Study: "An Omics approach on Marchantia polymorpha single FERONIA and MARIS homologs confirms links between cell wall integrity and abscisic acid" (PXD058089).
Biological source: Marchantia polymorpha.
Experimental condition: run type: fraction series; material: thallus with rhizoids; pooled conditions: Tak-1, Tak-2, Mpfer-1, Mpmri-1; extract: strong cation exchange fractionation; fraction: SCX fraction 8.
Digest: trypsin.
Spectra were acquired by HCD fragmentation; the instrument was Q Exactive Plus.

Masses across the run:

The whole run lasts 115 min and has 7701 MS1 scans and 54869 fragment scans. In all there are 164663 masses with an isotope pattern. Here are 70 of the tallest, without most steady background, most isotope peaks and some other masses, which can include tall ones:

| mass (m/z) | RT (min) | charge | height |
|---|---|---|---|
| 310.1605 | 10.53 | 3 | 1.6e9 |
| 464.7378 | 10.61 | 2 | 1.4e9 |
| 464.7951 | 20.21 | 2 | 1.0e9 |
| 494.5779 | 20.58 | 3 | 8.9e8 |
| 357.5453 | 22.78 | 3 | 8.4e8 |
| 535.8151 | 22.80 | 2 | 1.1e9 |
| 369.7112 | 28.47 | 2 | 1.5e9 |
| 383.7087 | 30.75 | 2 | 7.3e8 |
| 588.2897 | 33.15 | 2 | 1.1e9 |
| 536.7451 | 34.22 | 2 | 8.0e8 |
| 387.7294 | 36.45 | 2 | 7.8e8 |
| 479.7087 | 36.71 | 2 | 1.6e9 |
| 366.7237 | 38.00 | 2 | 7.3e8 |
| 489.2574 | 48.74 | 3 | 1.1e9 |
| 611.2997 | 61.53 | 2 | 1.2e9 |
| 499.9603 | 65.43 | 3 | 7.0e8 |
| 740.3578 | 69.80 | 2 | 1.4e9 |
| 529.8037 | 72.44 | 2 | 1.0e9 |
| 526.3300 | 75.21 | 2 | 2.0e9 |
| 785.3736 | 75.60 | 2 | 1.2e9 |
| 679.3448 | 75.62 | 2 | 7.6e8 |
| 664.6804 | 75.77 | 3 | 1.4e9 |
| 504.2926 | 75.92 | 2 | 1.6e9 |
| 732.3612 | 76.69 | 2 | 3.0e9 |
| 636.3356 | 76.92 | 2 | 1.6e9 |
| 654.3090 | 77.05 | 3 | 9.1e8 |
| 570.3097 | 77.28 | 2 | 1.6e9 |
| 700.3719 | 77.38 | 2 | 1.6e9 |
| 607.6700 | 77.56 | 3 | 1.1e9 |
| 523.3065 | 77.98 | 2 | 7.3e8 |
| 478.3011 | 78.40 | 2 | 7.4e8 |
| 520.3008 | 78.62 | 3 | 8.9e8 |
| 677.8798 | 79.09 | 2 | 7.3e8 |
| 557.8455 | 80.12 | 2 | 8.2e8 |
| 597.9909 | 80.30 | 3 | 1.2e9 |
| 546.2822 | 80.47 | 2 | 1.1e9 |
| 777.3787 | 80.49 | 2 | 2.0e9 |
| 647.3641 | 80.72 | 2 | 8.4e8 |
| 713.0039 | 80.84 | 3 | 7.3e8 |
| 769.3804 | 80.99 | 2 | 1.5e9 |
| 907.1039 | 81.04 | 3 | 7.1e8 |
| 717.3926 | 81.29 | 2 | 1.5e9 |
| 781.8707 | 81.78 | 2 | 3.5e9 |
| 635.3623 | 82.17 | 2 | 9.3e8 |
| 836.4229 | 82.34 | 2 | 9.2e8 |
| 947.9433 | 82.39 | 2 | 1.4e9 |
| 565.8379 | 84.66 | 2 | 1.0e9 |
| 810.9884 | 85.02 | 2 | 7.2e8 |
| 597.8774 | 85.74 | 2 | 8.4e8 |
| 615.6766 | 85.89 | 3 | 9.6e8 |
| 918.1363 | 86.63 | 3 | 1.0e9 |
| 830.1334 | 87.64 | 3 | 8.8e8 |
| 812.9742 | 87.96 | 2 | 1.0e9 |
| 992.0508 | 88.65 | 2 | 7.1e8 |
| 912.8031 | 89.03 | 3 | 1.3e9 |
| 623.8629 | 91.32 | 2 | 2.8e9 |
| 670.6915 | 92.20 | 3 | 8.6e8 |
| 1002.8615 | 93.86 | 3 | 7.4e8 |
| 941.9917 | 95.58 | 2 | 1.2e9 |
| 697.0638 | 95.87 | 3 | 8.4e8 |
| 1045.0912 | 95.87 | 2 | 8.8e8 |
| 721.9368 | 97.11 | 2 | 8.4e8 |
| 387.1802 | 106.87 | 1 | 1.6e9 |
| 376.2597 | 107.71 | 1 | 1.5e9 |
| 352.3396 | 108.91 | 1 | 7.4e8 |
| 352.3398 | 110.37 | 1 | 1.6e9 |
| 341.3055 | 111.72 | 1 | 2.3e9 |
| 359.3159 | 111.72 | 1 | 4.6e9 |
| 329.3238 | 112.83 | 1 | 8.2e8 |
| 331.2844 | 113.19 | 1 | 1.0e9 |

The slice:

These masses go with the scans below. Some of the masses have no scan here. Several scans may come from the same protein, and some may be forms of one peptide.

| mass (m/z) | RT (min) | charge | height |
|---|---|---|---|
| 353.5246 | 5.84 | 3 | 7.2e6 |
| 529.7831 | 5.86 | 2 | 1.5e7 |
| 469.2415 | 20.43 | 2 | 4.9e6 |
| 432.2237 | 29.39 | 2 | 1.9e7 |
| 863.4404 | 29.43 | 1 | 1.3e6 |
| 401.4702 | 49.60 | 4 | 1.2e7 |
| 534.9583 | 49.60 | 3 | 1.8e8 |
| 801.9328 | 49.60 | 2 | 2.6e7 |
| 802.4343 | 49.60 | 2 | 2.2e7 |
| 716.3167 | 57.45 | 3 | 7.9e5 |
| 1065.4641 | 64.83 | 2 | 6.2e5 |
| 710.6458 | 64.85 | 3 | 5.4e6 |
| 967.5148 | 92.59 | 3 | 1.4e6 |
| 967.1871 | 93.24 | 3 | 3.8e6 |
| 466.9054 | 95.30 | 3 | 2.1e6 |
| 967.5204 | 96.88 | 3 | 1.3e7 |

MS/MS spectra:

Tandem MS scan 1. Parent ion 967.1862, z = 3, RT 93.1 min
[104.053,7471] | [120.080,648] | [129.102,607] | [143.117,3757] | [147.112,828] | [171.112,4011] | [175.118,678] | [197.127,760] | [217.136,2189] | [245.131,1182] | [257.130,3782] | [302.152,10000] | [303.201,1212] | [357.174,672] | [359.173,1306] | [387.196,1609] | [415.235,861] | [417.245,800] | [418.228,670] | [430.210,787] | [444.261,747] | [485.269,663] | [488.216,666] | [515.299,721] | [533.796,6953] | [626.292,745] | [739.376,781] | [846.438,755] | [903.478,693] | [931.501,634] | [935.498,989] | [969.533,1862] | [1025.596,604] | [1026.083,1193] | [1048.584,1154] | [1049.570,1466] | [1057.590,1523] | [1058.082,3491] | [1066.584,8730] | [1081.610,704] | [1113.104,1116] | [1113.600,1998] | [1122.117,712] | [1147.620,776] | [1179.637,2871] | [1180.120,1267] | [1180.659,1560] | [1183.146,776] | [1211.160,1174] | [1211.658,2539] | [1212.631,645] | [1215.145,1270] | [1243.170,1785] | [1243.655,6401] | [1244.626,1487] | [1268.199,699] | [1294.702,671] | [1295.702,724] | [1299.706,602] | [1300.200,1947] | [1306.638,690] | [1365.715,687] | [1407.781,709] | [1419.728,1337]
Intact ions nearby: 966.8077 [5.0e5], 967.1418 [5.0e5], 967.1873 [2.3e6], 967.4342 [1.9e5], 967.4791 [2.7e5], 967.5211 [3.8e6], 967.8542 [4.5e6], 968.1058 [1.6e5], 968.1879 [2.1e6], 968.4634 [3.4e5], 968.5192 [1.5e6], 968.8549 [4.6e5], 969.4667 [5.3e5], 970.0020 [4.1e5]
Ion assignments: y1 = 147.112 | y3 = 303.201 | y4 = 417.245 | y10 = 969.533 | y10^2+ = 485.269 | y11 = 1066.584 | y11^2+ = 533.796 | y13 = 1294.702 | y14 = 1407.781 | y16^2+ = 846.438 | y20^2+ = 1057.590 | y25^2+ = 1299.706 | b2 = 171.112 | b3 = 302.152 | b4 = 415.235 | y1-H2O = 129.102 | y21-NH3^2+ = 1113.104 | a2 = 143.117 | int PV = 197.127 | int IM-CO = 217.136 | int IM = 245.131 | int LGAD = 357.174 | immonium M = 104.053 | y20^2+ M+1 = 1058.082 | y21-NH3^2+ M+1 = 1113.600 | y13 M+1 = 1295.702
Likeliest peptide: GIMLGADQPVILHM(+15.99)LDIPPAAEALNGVK
ID confidence: strong, 90%
From: Malate dehydrogenase (AXG93_2557s1030, A0A176WUC7)

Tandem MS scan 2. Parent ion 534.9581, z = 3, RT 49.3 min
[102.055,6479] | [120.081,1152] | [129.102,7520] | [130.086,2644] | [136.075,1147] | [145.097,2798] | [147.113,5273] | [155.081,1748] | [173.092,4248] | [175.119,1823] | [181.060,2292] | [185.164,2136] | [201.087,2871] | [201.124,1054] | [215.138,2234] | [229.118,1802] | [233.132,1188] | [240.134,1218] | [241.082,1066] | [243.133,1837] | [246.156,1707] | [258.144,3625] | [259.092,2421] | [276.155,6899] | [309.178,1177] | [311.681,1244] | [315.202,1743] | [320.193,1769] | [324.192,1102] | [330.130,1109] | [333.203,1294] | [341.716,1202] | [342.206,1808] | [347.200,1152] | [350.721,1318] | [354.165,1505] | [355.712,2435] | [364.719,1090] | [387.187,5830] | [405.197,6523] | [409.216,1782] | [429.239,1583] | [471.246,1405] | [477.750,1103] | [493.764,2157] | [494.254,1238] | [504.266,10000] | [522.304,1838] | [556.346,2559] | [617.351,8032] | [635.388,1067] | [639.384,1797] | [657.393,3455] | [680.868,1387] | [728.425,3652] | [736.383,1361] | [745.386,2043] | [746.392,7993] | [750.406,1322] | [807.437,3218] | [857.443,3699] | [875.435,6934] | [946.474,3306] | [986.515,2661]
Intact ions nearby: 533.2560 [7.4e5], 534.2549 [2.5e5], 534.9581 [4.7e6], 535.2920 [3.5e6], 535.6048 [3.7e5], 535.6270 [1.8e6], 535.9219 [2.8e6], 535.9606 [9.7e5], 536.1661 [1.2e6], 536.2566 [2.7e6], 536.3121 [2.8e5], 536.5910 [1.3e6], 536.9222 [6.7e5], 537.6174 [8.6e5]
Ion assignments: y1 = 147.113 | y2 = 276.155 | y3 = 405.197 | y4 = 504.266 | y5 = 617.351 | y5^2+ = 309.178 | y6 = 746.392 | y7 = 875.435 | y8 = 946.474 | b2^2+ = 129.102 | b5 = 556.346 | b6 = 657.393 | b7 = 728.425 | b7^2+ = 364.719 | b8^2+ = 429.239 | b9 = 986.515 | b9^2+ = 493.764 | y1-NH3 = 130.086 | y2-H2O = 258.144 | y3-H2O = 387.187 | b6-H2O = 639.384 | b6-H2O^2+ = 320.193 | b7-H2O^2+ = 355.712 | int AT-CO = 145.097 | int AT-H2O = 155.081 | int AT = 173.092 | int AE = 201.087 | int LD-CO = 201.124 | int EL-CO = 215.138 | int LD = 229.118 | int EE-H2O = 241.082 | int EL = 243.133 | int EE = 259.092 | int AEE = 330.130 | int EELV = 471.246 | immonium E = 102.055
Likeliest peptide: KKLDATAEELVEEK
ID confidence: very strong, 99%
From: Malate dehydrogenase (AXG93_2557s1030, A0A176WUC7)

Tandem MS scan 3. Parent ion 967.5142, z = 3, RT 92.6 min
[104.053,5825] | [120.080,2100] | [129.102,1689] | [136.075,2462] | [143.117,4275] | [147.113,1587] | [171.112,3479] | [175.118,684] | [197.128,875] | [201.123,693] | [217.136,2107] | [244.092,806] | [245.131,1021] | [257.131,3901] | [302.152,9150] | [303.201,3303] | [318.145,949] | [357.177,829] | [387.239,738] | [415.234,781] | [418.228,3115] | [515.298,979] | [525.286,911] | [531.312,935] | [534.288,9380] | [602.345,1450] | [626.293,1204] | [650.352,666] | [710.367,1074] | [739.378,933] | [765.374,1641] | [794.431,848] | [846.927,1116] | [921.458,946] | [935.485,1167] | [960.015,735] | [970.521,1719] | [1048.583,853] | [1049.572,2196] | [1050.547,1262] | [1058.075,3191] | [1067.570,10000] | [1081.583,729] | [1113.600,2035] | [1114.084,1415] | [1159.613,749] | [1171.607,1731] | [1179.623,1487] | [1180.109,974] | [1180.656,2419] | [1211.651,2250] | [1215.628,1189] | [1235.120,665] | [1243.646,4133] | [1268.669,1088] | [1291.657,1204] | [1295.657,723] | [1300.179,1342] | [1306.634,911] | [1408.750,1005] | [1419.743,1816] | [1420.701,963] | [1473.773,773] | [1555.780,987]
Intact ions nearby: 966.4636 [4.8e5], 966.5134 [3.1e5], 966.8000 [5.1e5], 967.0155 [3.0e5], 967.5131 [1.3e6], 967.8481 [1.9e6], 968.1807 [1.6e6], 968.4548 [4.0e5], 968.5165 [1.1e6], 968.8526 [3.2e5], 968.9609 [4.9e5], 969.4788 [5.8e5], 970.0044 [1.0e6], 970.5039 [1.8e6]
Compared with scan 1, the neutral mass is about 0.98 Da heavier. The peaks in common include that scan's b2, b3, b4, y1 and y3. Moved by the same mass, divided by the ion's charge: that scan's y4 to 418.228, y10 to 970.521, y11 to 1067.570, y11^2+ to 534.288, y14 to 1408.750.
Ion assignments: y1 = 147.113 | y3 = 303.201 | y4 = 418.228 | y5 = 531.312 | y6 = 602.345 | y10 = 970.521 | y11 = 1067.570 | y11^2+ = 534.288 | y12 = 1180.656 | y14 = 1408.750 | y15 = 1555.780 | y16^2+ = 846.927 | y18^2+ = 960.015 | y20^2+ = 1058.075 | y22^2+ = 1179.623 | y24^2+ = 1243.646 | y25^2+ = 1300.179 | b2 = 171.112 | b3 = 302.152 | b4 = 415.234 | y1-H2O = 129.102 | y11-H2O = 1049.572 | y11-NH3 = 1050.547 | y21-NH3^2+ = 1113.600 | y24-CH4SO^2+ = 1211.651 | y24-NH3^2+ = 1235.120 | b6-H2O = 525.286 | b15-H2O^2+ = 794.431 | a2 = 143.117 | a4 = 387.239 | int PV = 197.128 | int IM-CO = 217.136 | int DQ = 244.092 | int IM = 245.131 | int LGAD = 357.177 | immonium M = 104.053
Likeliest peptide: GIMLGADQPVILHM(+15.99)LDIPPAAEALN(+0.98)GVK
ID confidence: strong, 95%
Close rivals: GIMLGADQPVILH(+15.99)MLDIPPAAEALN(+0.98)GVK - very weak, 5%
Positional isomers that this scan does not fully resolve.
From: Malate dehydrogenase (AXG93_2557s1030, A0A176WUC7)

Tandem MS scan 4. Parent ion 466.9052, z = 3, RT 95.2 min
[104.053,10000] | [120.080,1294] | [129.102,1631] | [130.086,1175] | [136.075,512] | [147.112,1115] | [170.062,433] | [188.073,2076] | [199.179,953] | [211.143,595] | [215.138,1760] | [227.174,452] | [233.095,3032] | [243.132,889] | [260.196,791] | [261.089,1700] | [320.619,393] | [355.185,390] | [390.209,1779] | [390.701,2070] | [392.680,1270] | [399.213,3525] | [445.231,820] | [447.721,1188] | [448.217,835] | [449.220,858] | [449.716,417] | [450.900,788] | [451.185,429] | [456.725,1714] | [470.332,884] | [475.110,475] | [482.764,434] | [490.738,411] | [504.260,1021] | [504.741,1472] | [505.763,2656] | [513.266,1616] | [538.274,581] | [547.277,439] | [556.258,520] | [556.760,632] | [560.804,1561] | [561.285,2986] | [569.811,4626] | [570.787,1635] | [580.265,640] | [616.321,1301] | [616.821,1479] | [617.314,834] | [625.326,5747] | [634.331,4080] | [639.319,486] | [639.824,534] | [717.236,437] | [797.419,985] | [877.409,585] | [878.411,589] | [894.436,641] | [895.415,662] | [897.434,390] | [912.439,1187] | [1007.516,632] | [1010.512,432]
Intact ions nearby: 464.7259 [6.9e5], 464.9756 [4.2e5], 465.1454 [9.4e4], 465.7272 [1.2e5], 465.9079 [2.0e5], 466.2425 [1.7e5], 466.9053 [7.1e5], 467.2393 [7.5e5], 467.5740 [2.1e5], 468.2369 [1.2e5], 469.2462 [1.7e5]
Ion assignments: no assignments
Likeliest peptide: no confident match

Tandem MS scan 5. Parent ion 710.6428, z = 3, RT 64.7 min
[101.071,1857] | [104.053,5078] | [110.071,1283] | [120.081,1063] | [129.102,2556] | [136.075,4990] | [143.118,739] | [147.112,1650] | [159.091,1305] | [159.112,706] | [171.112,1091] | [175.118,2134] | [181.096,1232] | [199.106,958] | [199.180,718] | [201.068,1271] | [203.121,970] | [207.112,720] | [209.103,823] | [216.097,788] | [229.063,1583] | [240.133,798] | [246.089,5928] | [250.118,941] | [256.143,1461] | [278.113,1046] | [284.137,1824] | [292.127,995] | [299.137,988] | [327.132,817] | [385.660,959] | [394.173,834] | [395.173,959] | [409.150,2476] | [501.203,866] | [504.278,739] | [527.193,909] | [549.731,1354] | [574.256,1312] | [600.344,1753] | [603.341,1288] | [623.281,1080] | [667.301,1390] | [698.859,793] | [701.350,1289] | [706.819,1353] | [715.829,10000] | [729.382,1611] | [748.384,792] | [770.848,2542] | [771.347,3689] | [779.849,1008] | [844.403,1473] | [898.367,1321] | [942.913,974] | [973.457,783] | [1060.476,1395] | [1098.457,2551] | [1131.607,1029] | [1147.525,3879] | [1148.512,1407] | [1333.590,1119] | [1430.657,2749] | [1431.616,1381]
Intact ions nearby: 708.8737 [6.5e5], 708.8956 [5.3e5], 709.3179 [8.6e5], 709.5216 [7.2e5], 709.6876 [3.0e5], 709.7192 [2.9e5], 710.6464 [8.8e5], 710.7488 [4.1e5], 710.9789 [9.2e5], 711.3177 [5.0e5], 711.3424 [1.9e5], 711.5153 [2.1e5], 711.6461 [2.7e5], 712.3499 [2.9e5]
Ion assignments: y1 = 175.118 | y5 = 600.344 | y6 = 729.382 | y7 = 844.403 | y8 = 973.457 | y9 = 1060.476 | y10 = 1147.525 | y10^2+ = 574.256 | y11 = 1333.590 | y11^2+ = 667.301 | y12 = 1430.657 | y12^2+ = 715.829 | y13^2+ = 779.849 | y15^2+ = 942.913 | b2 = 246.089 | b3 = 409.150 | y12-H2O^2+ = 706.819 | y13-H2O^2+ = 770.848 | y13-NH3^2+ = 771.347 | b2-NH3 = 229.063 | int NY-CO = 250.118 | int PW-CO = 256.143 | int NY = 278.113 | int PW = 284.137 | int YQ = 292.127 | int YY-CO = 299.137 | int YY = 327.132 | immonium Q = 101.071 | immonium M = 104.053 | immonium Y = 136.075 | immonium W = 159.091
Likeliest peptide: MNYYQPWSSEDEPAKER
ID confidence: very strong, 99%
From: Fe2OG dioxygenase domain-containing protein (AXG93_2407s1000, A0A176W4H6)

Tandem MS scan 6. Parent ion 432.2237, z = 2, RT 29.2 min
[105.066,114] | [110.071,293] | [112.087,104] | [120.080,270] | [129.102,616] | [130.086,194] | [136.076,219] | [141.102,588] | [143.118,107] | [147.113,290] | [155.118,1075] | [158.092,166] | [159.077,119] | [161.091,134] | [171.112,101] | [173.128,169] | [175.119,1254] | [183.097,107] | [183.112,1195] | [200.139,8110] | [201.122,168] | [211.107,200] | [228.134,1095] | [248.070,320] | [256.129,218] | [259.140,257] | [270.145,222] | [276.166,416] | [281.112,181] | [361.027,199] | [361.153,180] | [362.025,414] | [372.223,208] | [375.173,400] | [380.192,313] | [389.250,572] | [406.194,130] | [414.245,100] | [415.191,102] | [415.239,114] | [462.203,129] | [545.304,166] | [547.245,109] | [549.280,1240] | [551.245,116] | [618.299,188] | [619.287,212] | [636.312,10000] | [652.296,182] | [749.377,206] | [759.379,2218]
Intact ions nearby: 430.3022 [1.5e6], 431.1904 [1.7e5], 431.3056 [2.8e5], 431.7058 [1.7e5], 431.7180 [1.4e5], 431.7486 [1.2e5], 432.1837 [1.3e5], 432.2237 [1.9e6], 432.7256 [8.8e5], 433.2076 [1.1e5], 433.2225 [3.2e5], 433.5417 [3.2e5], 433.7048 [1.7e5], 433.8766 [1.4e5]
Ion assignments: y1 = 175.119 | y2 = 276.166 | y3 = 389.250 | y4 = 549.280 | y5 = 636.312 | b2 = 228.134 | y1-NH3 = 158.092 | y2-NH3 = 259.140 | y3-NH3 = 372.223 | y5-H2O = 618.299 | y5-NH3 = 619.287 | b2-NH3 = 211.107 | a2 = 200.139 | int IS-CO = 173.128 | int IS-H2O = 183.112 | int IS = 201.122 | int SC(+57.02) = 248.070 | int ISC(+57.02) = 361.153 | int SC(+57.02)LT = 462.203 | immonium R-NH3 = 112.087
Likeliest peptide: NISC(+57.02)LTR
ID confidence: very strong, 99%
From: Malate dehydrogenase (AXG93_2557s1030, A0A176WUC7)

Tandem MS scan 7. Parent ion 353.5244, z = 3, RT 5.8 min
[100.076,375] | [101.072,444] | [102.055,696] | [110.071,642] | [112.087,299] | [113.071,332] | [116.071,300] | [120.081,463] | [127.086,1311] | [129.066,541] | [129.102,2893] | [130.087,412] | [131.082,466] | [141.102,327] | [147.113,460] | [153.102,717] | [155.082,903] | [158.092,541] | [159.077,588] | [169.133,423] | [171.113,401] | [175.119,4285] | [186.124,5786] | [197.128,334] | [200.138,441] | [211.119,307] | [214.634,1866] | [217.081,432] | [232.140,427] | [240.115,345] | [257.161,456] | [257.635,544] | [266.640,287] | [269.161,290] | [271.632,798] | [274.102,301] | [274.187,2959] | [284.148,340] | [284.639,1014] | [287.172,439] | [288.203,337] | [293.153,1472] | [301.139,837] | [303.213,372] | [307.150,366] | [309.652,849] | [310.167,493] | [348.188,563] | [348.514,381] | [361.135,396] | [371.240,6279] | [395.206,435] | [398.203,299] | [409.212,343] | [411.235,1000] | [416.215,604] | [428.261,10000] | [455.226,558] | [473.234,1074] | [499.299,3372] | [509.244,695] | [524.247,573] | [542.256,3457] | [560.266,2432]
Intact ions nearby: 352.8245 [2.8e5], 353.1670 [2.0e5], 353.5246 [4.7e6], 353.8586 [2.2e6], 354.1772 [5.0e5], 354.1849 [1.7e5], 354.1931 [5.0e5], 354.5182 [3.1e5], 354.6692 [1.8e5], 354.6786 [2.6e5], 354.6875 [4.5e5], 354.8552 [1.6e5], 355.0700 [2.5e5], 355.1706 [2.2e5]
Ion assignments: y1 = 175.119 | y2 = 274.187 | y3 = 371.240 | y3^2+ = 186.124 | y4 = 428.261 | y4^2+ = 214.634 | y5 = 499.299 | b2 = 200.138 | b3 = 287.172 | b4 = 416.215 | b5 = 473.234 | b6 = 560.266 | y1-NH3 = 158.092 | y2-NH3 = 257.161 | y4-NH3 = 411.235 | b3-H2O = 269.161 | b4-H2O = 398.203 | b5-H2O = 455.226 | b6-H2O = 542.256 | b6-H2O^2+ = 271.632 | b7-H2O^2+ = 307.150 | int AG-CO = 101.072 | int GP-CO = 127.086 | int AG = 129.066 | int AS-CO = 131.082 | int GP = 155.082 | int AS = 159.077 | int PV-CO = 169.133 | int PV = 197.128 | int SE = 217.081 | int SEG = 274.102 | int SEGS = 361.135 | immonium E = 102.055 | immonium R-NH3 = 112.087
Likeliest peptide: KASEGSAGPVR
ID confidence: very strong, 99%
From: Fe2OG dioxygenase domain-containing protein (AXG93_2407s1000, A0A176W4H6)

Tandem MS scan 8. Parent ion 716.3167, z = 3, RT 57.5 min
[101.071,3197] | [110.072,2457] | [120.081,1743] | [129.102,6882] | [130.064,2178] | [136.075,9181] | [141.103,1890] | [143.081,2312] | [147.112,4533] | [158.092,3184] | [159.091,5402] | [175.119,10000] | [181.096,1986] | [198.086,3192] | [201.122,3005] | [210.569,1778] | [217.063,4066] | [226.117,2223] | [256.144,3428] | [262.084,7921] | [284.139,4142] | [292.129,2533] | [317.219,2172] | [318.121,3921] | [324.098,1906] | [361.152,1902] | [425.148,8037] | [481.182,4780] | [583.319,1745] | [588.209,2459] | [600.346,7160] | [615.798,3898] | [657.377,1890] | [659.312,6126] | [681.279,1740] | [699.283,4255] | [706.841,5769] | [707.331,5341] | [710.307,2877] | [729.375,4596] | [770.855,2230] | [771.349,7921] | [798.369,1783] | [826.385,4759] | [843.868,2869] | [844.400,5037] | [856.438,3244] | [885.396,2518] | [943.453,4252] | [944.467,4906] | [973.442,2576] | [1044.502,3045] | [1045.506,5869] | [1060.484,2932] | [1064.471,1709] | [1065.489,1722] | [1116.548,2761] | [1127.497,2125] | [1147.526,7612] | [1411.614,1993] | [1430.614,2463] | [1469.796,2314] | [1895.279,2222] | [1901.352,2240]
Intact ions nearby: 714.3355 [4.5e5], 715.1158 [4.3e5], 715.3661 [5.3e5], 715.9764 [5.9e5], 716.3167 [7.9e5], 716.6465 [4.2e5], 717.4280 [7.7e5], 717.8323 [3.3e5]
Ion assignments: y1 = 175.119 | y5 = 600.346 | y6 = 729.375 | y7 = 844.400 | y8 = 973.442 | y9 = 1060.484 | y10 = 1147.526 | b2 = 262.084 | b3 = 425.148 | b4 = 588.209 | y1-NH3 = 158.092 | y5-NH3 = 583.319 | y7-H2O = 826.385 | y12-NH3^2+ = 707.331 | y13-H2O^2+ = 770.855 | y13-NH3^2+ = 771.349 | b2-CH4SO = 198.086 | precursor-NH3^3+ = 710.307 | int QP = 226.117 | int PW-CO = 256.144 | int PW = 284.139 | int YQ = 292.129 | immonium Q = 101.071 | immonium Y = 136.075 | immonium W = 159.091
Likeliest peptide: M(+15.99)NYYQPWSSEDEPAKER at M+1
ID confidence: strong, 90%
From: Fe2OG dioxygenase domain-containing protein (AXG93_2407s1000, A0A176W4H6)

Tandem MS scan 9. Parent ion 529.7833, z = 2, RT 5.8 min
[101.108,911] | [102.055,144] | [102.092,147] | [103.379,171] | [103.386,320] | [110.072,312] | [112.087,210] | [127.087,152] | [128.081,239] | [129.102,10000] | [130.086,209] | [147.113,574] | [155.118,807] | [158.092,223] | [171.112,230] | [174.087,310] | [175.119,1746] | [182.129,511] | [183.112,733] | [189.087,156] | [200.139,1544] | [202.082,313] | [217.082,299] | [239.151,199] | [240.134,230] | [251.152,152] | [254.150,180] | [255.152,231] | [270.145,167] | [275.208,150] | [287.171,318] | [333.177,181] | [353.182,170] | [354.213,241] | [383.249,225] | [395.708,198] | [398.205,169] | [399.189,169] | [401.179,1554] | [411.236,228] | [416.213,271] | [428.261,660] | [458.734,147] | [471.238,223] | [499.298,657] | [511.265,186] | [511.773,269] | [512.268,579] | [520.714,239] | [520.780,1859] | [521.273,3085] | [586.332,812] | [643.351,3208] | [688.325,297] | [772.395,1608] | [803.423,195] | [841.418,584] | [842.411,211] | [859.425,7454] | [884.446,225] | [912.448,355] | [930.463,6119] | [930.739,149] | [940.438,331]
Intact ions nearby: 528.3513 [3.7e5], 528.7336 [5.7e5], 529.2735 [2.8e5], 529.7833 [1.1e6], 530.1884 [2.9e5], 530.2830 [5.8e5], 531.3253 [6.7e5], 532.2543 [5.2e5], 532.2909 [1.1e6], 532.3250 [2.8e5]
Same neutral mass as scan 7, in a different charge state and at about the same time. Shared peaks include scan 7's b2, b3, b4, y1, y4 and y5.
Ion assignments: y1 = 175.119 | y4 = 428.261 | y5 = 499.298 | y6 = 586.332 | y7 = 643.351 | y8 = 772.395 | y9 = 859.425 | y10 = 930.463 | b2 = 200.139 | b3 = 287.171 | b4 = 416.213 | b8 = 688.325 | b10 = 884.446 | y1-NH3 = 158.092 | y3-NH3 = 354.213 | y4-NH3 = 411.236 | y9-H2O = 841.418 | y10-H2O = 912.448 | b2-H2O = 182.129 | b2-NH3 = 183.112 | b3-NH3 = 270.145 | b4-H2O = 398.205 | b4-NH3 = 399.189 | a1 = 101.108 | precursor-H2O^2+ = 520.780 | precursor-NH3^2+ = 521.273 | int SE-CO = 189.087 | int SE = 217.082 | int GPV = 254.150 | immonium E = 102.055 | immonium R-NH3 = 112.087
Likeliest peptide: KASEGSAGPVR
ID confidence: very strong, 99%
From: Fe2OG dioxygenase domain-containing protein (AXG93_2407s1000, A0A176W4H6)

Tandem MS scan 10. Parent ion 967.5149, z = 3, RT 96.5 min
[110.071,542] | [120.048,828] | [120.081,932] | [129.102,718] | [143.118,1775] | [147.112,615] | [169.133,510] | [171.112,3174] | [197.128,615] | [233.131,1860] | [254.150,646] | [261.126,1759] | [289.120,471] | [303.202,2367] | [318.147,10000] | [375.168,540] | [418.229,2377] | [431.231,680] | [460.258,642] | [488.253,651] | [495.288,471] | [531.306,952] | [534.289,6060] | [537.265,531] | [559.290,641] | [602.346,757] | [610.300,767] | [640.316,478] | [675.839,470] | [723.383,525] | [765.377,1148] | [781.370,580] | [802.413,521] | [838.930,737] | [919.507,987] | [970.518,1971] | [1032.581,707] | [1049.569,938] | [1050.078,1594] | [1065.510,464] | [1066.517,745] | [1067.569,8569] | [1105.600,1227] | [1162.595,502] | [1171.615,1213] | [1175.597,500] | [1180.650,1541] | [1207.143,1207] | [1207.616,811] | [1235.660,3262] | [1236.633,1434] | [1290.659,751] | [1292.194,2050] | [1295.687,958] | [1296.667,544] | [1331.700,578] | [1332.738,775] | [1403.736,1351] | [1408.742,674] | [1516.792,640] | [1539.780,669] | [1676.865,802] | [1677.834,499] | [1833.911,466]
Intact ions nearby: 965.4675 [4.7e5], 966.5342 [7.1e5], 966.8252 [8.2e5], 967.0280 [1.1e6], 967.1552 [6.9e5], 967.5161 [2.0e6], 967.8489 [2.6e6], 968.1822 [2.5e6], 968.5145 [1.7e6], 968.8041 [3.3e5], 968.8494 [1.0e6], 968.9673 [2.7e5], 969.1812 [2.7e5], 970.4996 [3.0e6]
Same precursor as scan 3, but 4 min later. A modification may sit on another residue here, which would move the fragments between the two sites. Recurring here: that scan's y1, y3, y4, y6, y10, y11, y11^2+ and y12.
Ion assignments: y1 = 147.112 | y3 = 303.202 | y4 = 418.229 | y6 = 602.346 | y10 = 970.518 | y11 = 1067.569 | y11^2+ = 534.289 | y12 = 1180.650 | y13 = 1295.687 | y16 = 1676.865 | y16^2+ = 838.930 | y20^2+ = 1050.078 | y22^2+ = 1171.615 | y23^2+ = 1207.143 | y24^2+ = 1235.660 | y25^2+ = 1292.194 | b2 = 171.112 | b3 = 318.147 | b4 = 431.231 | b5 = 488.253 | b6 = 559.290 | y1-H2O = 129.102 | y11-H2O = 1049.569 | y21-NH3^2+ = 1105.600 | b3-CH4SO = 254.150 | b6-CH4SO = 495.288 | b25-H2O^2+ = 1290.659 | a2 = 143.118 | a5 = 460.258 | int PV-CO = 169.133 | int PV = 197.128 | int IM(+15.99)-CO = 233.131 | int IM(+15.99) = 261.126 | int PPAAEA = 537.265 | immonium H = 110.071
Likeliest peptide: GIM(+15.99)LGADQPVILHMLDIPPAAEALN(+0.98)GVK
ID confidence: very strong, 99%
From: Malate dehydrogenase (AXG93_2557s1030, A0A176WUC7)

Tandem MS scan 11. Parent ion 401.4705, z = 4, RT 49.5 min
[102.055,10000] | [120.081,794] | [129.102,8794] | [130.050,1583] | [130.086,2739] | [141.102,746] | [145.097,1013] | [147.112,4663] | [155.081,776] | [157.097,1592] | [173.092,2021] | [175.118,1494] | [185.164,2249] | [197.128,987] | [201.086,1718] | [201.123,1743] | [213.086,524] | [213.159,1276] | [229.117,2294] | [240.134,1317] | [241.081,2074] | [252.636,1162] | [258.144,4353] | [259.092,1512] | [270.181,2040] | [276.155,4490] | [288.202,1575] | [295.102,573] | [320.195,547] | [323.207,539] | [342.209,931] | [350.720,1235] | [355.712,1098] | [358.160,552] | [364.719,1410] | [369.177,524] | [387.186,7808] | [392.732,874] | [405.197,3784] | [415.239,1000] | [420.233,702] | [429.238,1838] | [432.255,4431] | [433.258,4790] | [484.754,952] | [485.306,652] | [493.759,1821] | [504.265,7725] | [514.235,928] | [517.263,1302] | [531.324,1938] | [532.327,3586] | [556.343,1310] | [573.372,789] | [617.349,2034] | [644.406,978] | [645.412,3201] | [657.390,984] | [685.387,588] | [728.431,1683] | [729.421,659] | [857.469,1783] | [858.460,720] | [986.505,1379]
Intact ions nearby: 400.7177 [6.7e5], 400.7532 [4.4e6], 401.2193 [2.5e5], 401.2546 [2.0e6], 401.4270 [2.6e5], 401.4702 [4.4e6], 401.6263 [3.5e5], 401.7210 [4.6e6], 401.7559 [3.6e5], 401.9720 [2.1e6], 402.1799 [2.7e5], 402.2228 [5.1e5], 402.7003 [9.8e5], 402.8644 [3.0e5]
The same neutral mass as scan 2, at another charge and at about the same time. Recurring here: that scan's b8^2+, b9, b9^2+, y1, y2, y3, y4 and y5.
Ion assignments: y1 = 147.112 | y2 = 276.155 | y3 = 405.197 | y4 = 504.265 | y4^2+ = 252.636 | y5 = 617.349 | b2^2+ = 129.102 | b4 = 485.306 | b5 = 556.343 | b6 = 657.390 | b7 = 728.431 | b7^2+ = 364.719 | b8 = 857.469 | b8^2+ = 429.238 | b9 = 986.505 | b9^2+ = 493.759 | y1-NH3 = 130.086 | y2-H2O = 258.144 | y3-H2O = 387.186 | b6-H2O^2+ = 320.195 | b7-H2O^2+ = 355.712 | b8-H2O^2+ = 420.233 | b9-H2O^2+ = 484.754 | int AT-CO = 145.097 | int AT-H2O = 155.081 | int AT = 173.092 | int LV-CO = 185.164 | int AE = 201.086 | int LD-CO = 201.123 | int LV = 213.159 | int LD = 229.117 | int EE-H2O = 241.081 | int EE = 259.092 | int VEE = 358.160 | immonium E = 102.055
Likeliest peptide: KKLDATAEELVEEK
ID confidence: very strong, 99%
From: Malate dehydrogenase (AXG93_2557s1030, A0A176WUC7)

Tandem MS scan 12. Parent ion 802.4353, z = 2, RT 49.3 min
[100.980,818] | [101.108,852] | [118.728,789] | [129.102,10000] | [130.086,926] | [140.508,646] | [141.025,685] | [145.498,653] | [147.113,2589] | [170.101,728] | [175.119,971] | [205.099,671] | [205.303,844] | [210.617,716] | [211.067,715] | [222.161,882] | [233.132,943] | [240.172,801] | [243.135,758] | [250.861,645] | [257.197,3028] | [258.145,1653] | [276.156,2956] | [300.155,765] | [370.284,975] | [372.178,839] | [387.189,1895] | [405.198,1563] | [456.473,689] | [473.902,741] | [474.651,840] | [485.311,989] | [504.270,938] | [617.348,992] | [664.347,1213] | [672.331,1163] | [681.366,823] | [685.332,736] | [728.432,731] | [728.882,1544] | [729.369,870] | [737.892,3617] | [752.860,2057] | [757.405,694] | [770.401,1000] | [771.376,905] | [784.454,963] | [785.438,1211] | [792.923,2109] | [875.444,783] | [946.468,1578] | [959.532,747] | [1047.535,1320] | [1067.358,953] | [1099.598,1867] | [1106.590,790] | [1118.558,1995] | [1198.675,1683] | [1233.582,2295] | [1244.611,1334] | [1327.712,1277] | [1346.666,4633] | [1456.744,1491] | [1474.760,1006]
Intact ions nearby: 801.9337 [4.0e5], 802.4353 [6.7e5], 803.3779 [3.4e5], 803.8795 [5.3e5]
Ion assignments: y1 = 147.113 | y2 = 276.156 | y3 = 405.198 | y4 = 504.270 | y5 = 617.348 | y7 = 875.444 | y8 = 946.468 | y9 = 1047.535 | y10 = 1118.558 | y11 = 1233.582 | y12 = 1346.666 | y13 = 1474.760 | y13^2+ = 737.892 | b2 = 257.197 | b3 = 370.284 | b4 = 485.311 | b7 = 728.432 | b10 = 1099.598 | b11 = 1198.675 | b12 = 1327.712 | b12^2+ = 664.347 | b13 = 1456.744 | b13^2+ = 728.882 | y1-H2O = 129.102 | y1-NH3 = 130.086 | y2-H2O = 258.145 | y3-H2O = 387.189 | y6-NH3 = 729.369 | b2-NH3 = 240.172 | a1 = 101.108 | precursor-H2O^2+ = 792.923 | int EL = 243.135 | int LDA = 300.155 | int EEL = 372.178
Likeliest peptide: KKLDATAEELVEEK at M+1
ID confidence: very strong, 99%
From: Malate dehydrogenase (AXG93_2557s1030, A0A176WUC7)

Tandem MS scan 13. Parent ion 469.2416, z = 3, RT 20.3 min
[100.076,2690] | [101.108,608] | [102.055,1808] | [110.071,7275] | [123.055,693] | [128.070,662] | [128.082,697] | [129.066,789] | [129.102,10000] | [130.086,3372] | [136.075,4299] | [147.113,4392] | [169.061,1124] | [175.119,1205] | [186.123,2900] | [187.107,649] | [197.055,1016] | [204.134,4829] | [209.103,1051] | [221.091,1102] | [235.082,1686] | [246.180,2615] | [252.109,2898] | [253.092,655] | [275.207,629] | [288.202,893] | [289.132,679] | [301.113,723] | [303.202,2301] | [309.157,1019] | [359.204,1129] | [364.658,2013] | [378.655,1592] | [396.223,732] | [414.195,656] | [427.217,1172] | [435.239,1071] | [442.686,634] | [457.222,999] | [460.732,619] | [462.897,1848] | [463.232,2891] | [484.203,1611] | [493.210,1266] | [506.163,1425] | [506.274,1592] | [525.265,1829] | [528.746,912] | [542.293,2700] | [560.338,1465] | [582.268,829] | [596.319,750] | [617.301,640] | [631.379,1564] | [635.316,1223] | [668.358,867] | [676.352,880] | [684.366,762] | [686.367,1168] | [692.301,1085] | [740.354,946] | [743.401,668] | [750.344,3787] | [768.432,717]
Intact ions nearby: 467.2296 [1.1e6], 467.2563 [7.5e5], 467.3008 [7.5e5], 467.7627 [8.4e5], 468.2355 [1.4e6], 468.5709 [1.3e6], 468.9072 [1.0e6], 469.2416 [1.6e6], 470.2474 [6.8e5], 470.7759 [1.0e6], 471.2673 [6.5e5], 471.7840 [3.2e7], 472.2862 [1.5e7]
Ion assignments: y1 = 147.113 | y2 = 275.207 | y3 = 435.239 | y4 = 506.274 | y5 = 635.316 | y6 = 750.344 | y10^2+ = 582.268 | b5 = 542.293 | y1-H2O = 129.102 | y1-NH3 = 130.086 | y5-H2O = 617.301 | y5-H2O^2+ = 309.157 | b4-NH3 = 396.223 | b5-NH3 = 525.265 | a1 = 101.108 | precursor-NH3^3+ = 463.232 | int GNE = 301.113 | int IGNE = 414.195 | immonium E = 102.055
Likeliest peptide: KIGNEIDEAC(+57.02)KK at M+1
ID confidence: strong, 90%
From: Fe2OG dioxygenase domain-containing protein (AXG93_2407s1000, A0A176W4H6)

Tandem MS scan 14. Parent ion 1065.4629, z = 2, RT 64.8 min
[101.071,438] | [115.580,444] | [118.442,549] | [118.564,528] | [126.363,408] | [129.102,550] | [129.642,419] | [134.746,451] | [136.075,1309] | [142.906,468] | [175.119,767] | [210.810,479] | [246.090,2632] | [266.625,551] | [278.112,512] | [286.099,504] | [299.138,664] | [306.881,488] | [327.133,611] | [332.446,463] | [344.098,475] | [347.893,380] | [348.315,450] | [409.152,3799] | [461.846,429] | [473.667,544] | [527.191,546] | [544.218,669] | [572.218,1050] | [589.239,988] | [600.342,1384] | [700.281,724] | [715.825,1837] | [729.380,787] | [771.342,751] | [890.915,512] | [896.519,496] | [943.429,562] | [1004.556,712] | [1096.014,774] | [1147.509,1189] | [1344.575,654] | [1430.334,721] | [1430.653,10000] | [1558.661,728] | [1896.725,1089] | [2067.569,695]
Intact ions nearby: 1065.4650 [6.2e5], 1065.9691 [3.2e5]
Same neutral mass as scan 5, in a different charge state and at about the same time. Recurring here: scan 5's b2, b3, y1, y5, y6, y10, y12 and y12^2+.
Ion assignments: y1 = 175.119 | y5 = 600.342 | y6 = 729.380 | y10 = 1147.509 | y12 = 1430.653 | y12^2+ = 715.825 | b2 = 246.090 | b3 = 409.152 | b4 = 572.218 | b5 = 700.281 | y13-NH3^2+ = 771.342 | a4 = 544.218 | int NY = 278.112 | int YY-CO = 299.138 | int YY = 327.133 | immonium Q = 101.071 | immonium Y = 136.075
Likeliest peptide: MNYYQPWSSEDEPAKER
ID confidence: very strong, 99%
From: Fe2OG dioxygenase domain-containing protein (AXG93_2407s1000, A0A176W4H6)

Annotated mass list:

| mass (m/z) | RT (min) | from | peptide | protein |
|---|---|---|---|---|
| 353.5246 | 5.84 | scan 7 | KASEGSAGPVR | Fe2OG dioxygenase domain-containing protein (A0A176W4H6) |
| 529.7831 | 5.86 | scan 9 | KASEGSAGPVR | Fe2OG dioxygenase domain-containing protein (A0A176W4H6) |
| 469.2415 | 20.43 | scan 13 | KIGNEIDEAC(+57.02)KK at M+1 | Fe2OG dioxygenase domain-containing protein (A0A176W4H6) |
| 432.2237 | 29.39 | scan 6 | NISC(+57.02)LTR | Malate dehydrogenase (A0A176WUC7) |
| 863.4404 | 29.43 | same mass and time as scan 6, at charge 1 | NISC(+57.02)LTR | Malate dehydrogenase (A0A176WUC7) |
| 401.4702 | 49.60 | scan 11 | KKLDATAEELVEEK | Malate dehydrogenase (A0A176WUC7) |
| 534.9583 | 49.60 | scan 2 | KKLDATAEELVEEK | Malate dehydrogenase (A0A176WUC7) |
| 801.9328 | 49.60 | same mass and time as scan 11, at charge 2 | KKLDATAEELVEEK | Malate dehydrogenase (A0A176WUC7) |
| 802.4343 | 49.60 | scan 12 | KKLDATAEELVEEK at M+1 | Malate dehydrogenase (A0A176WUC7) |
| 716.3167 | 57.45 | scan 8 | M(+15.99)NYYQPWSSEDEPAKER at M+1 | Fe2OG dioxygenase domain-containing protein (A0A176W4H6) |
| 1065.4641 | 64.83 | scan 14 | MNYYQPWSSEDEPAKER | Fe2OG dioxygenase domain-containing protein (A0A176W4H6) |
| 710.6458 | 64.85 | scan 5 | MNYYQPWSSEDEPAKER | Fe2OG dioxygenase domain-containing protein (A0A176W4H6) |
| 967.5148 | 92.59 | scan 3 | GIMLGADQPVILHM(+15.99)LDIPPAAEALN(+0.98)GVK (site uncertain) | Malate dehydrogenase (A0A176WUC7) |
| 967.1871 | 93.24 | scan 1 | GIMLGADQPVILHM(+15.99)LDIPPAAEALNGVK | Malate dehydrogenase (A0A176WUC7) |
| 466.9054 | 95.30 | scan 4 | not assigned | - |
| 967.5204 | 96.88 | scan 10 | GIM(+15.99)LGADQPVILHMLDIPPAAEALN(+0.98)GVK | Malate dehydrogenase (A0A176WUC7) |

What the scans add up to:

- Scans 1, 2, 3, 6, 10, 11 and 12: 3 peptides of Malate dehydrogenase (AXG93_2557s1030, A0A176WUC7). These scans cover residues 28-55, 152-158 and 308-321 of its 330 residues.
- Scans 5, 7, 8, 9, 13 and 14: 3 peptides of Fe2OG dioxygenase domain-containing protein (AXG93_2407s1000, A0A176W4H6). These scans cover residues 44-55, 181-191 and 196-212 of its 345 residues.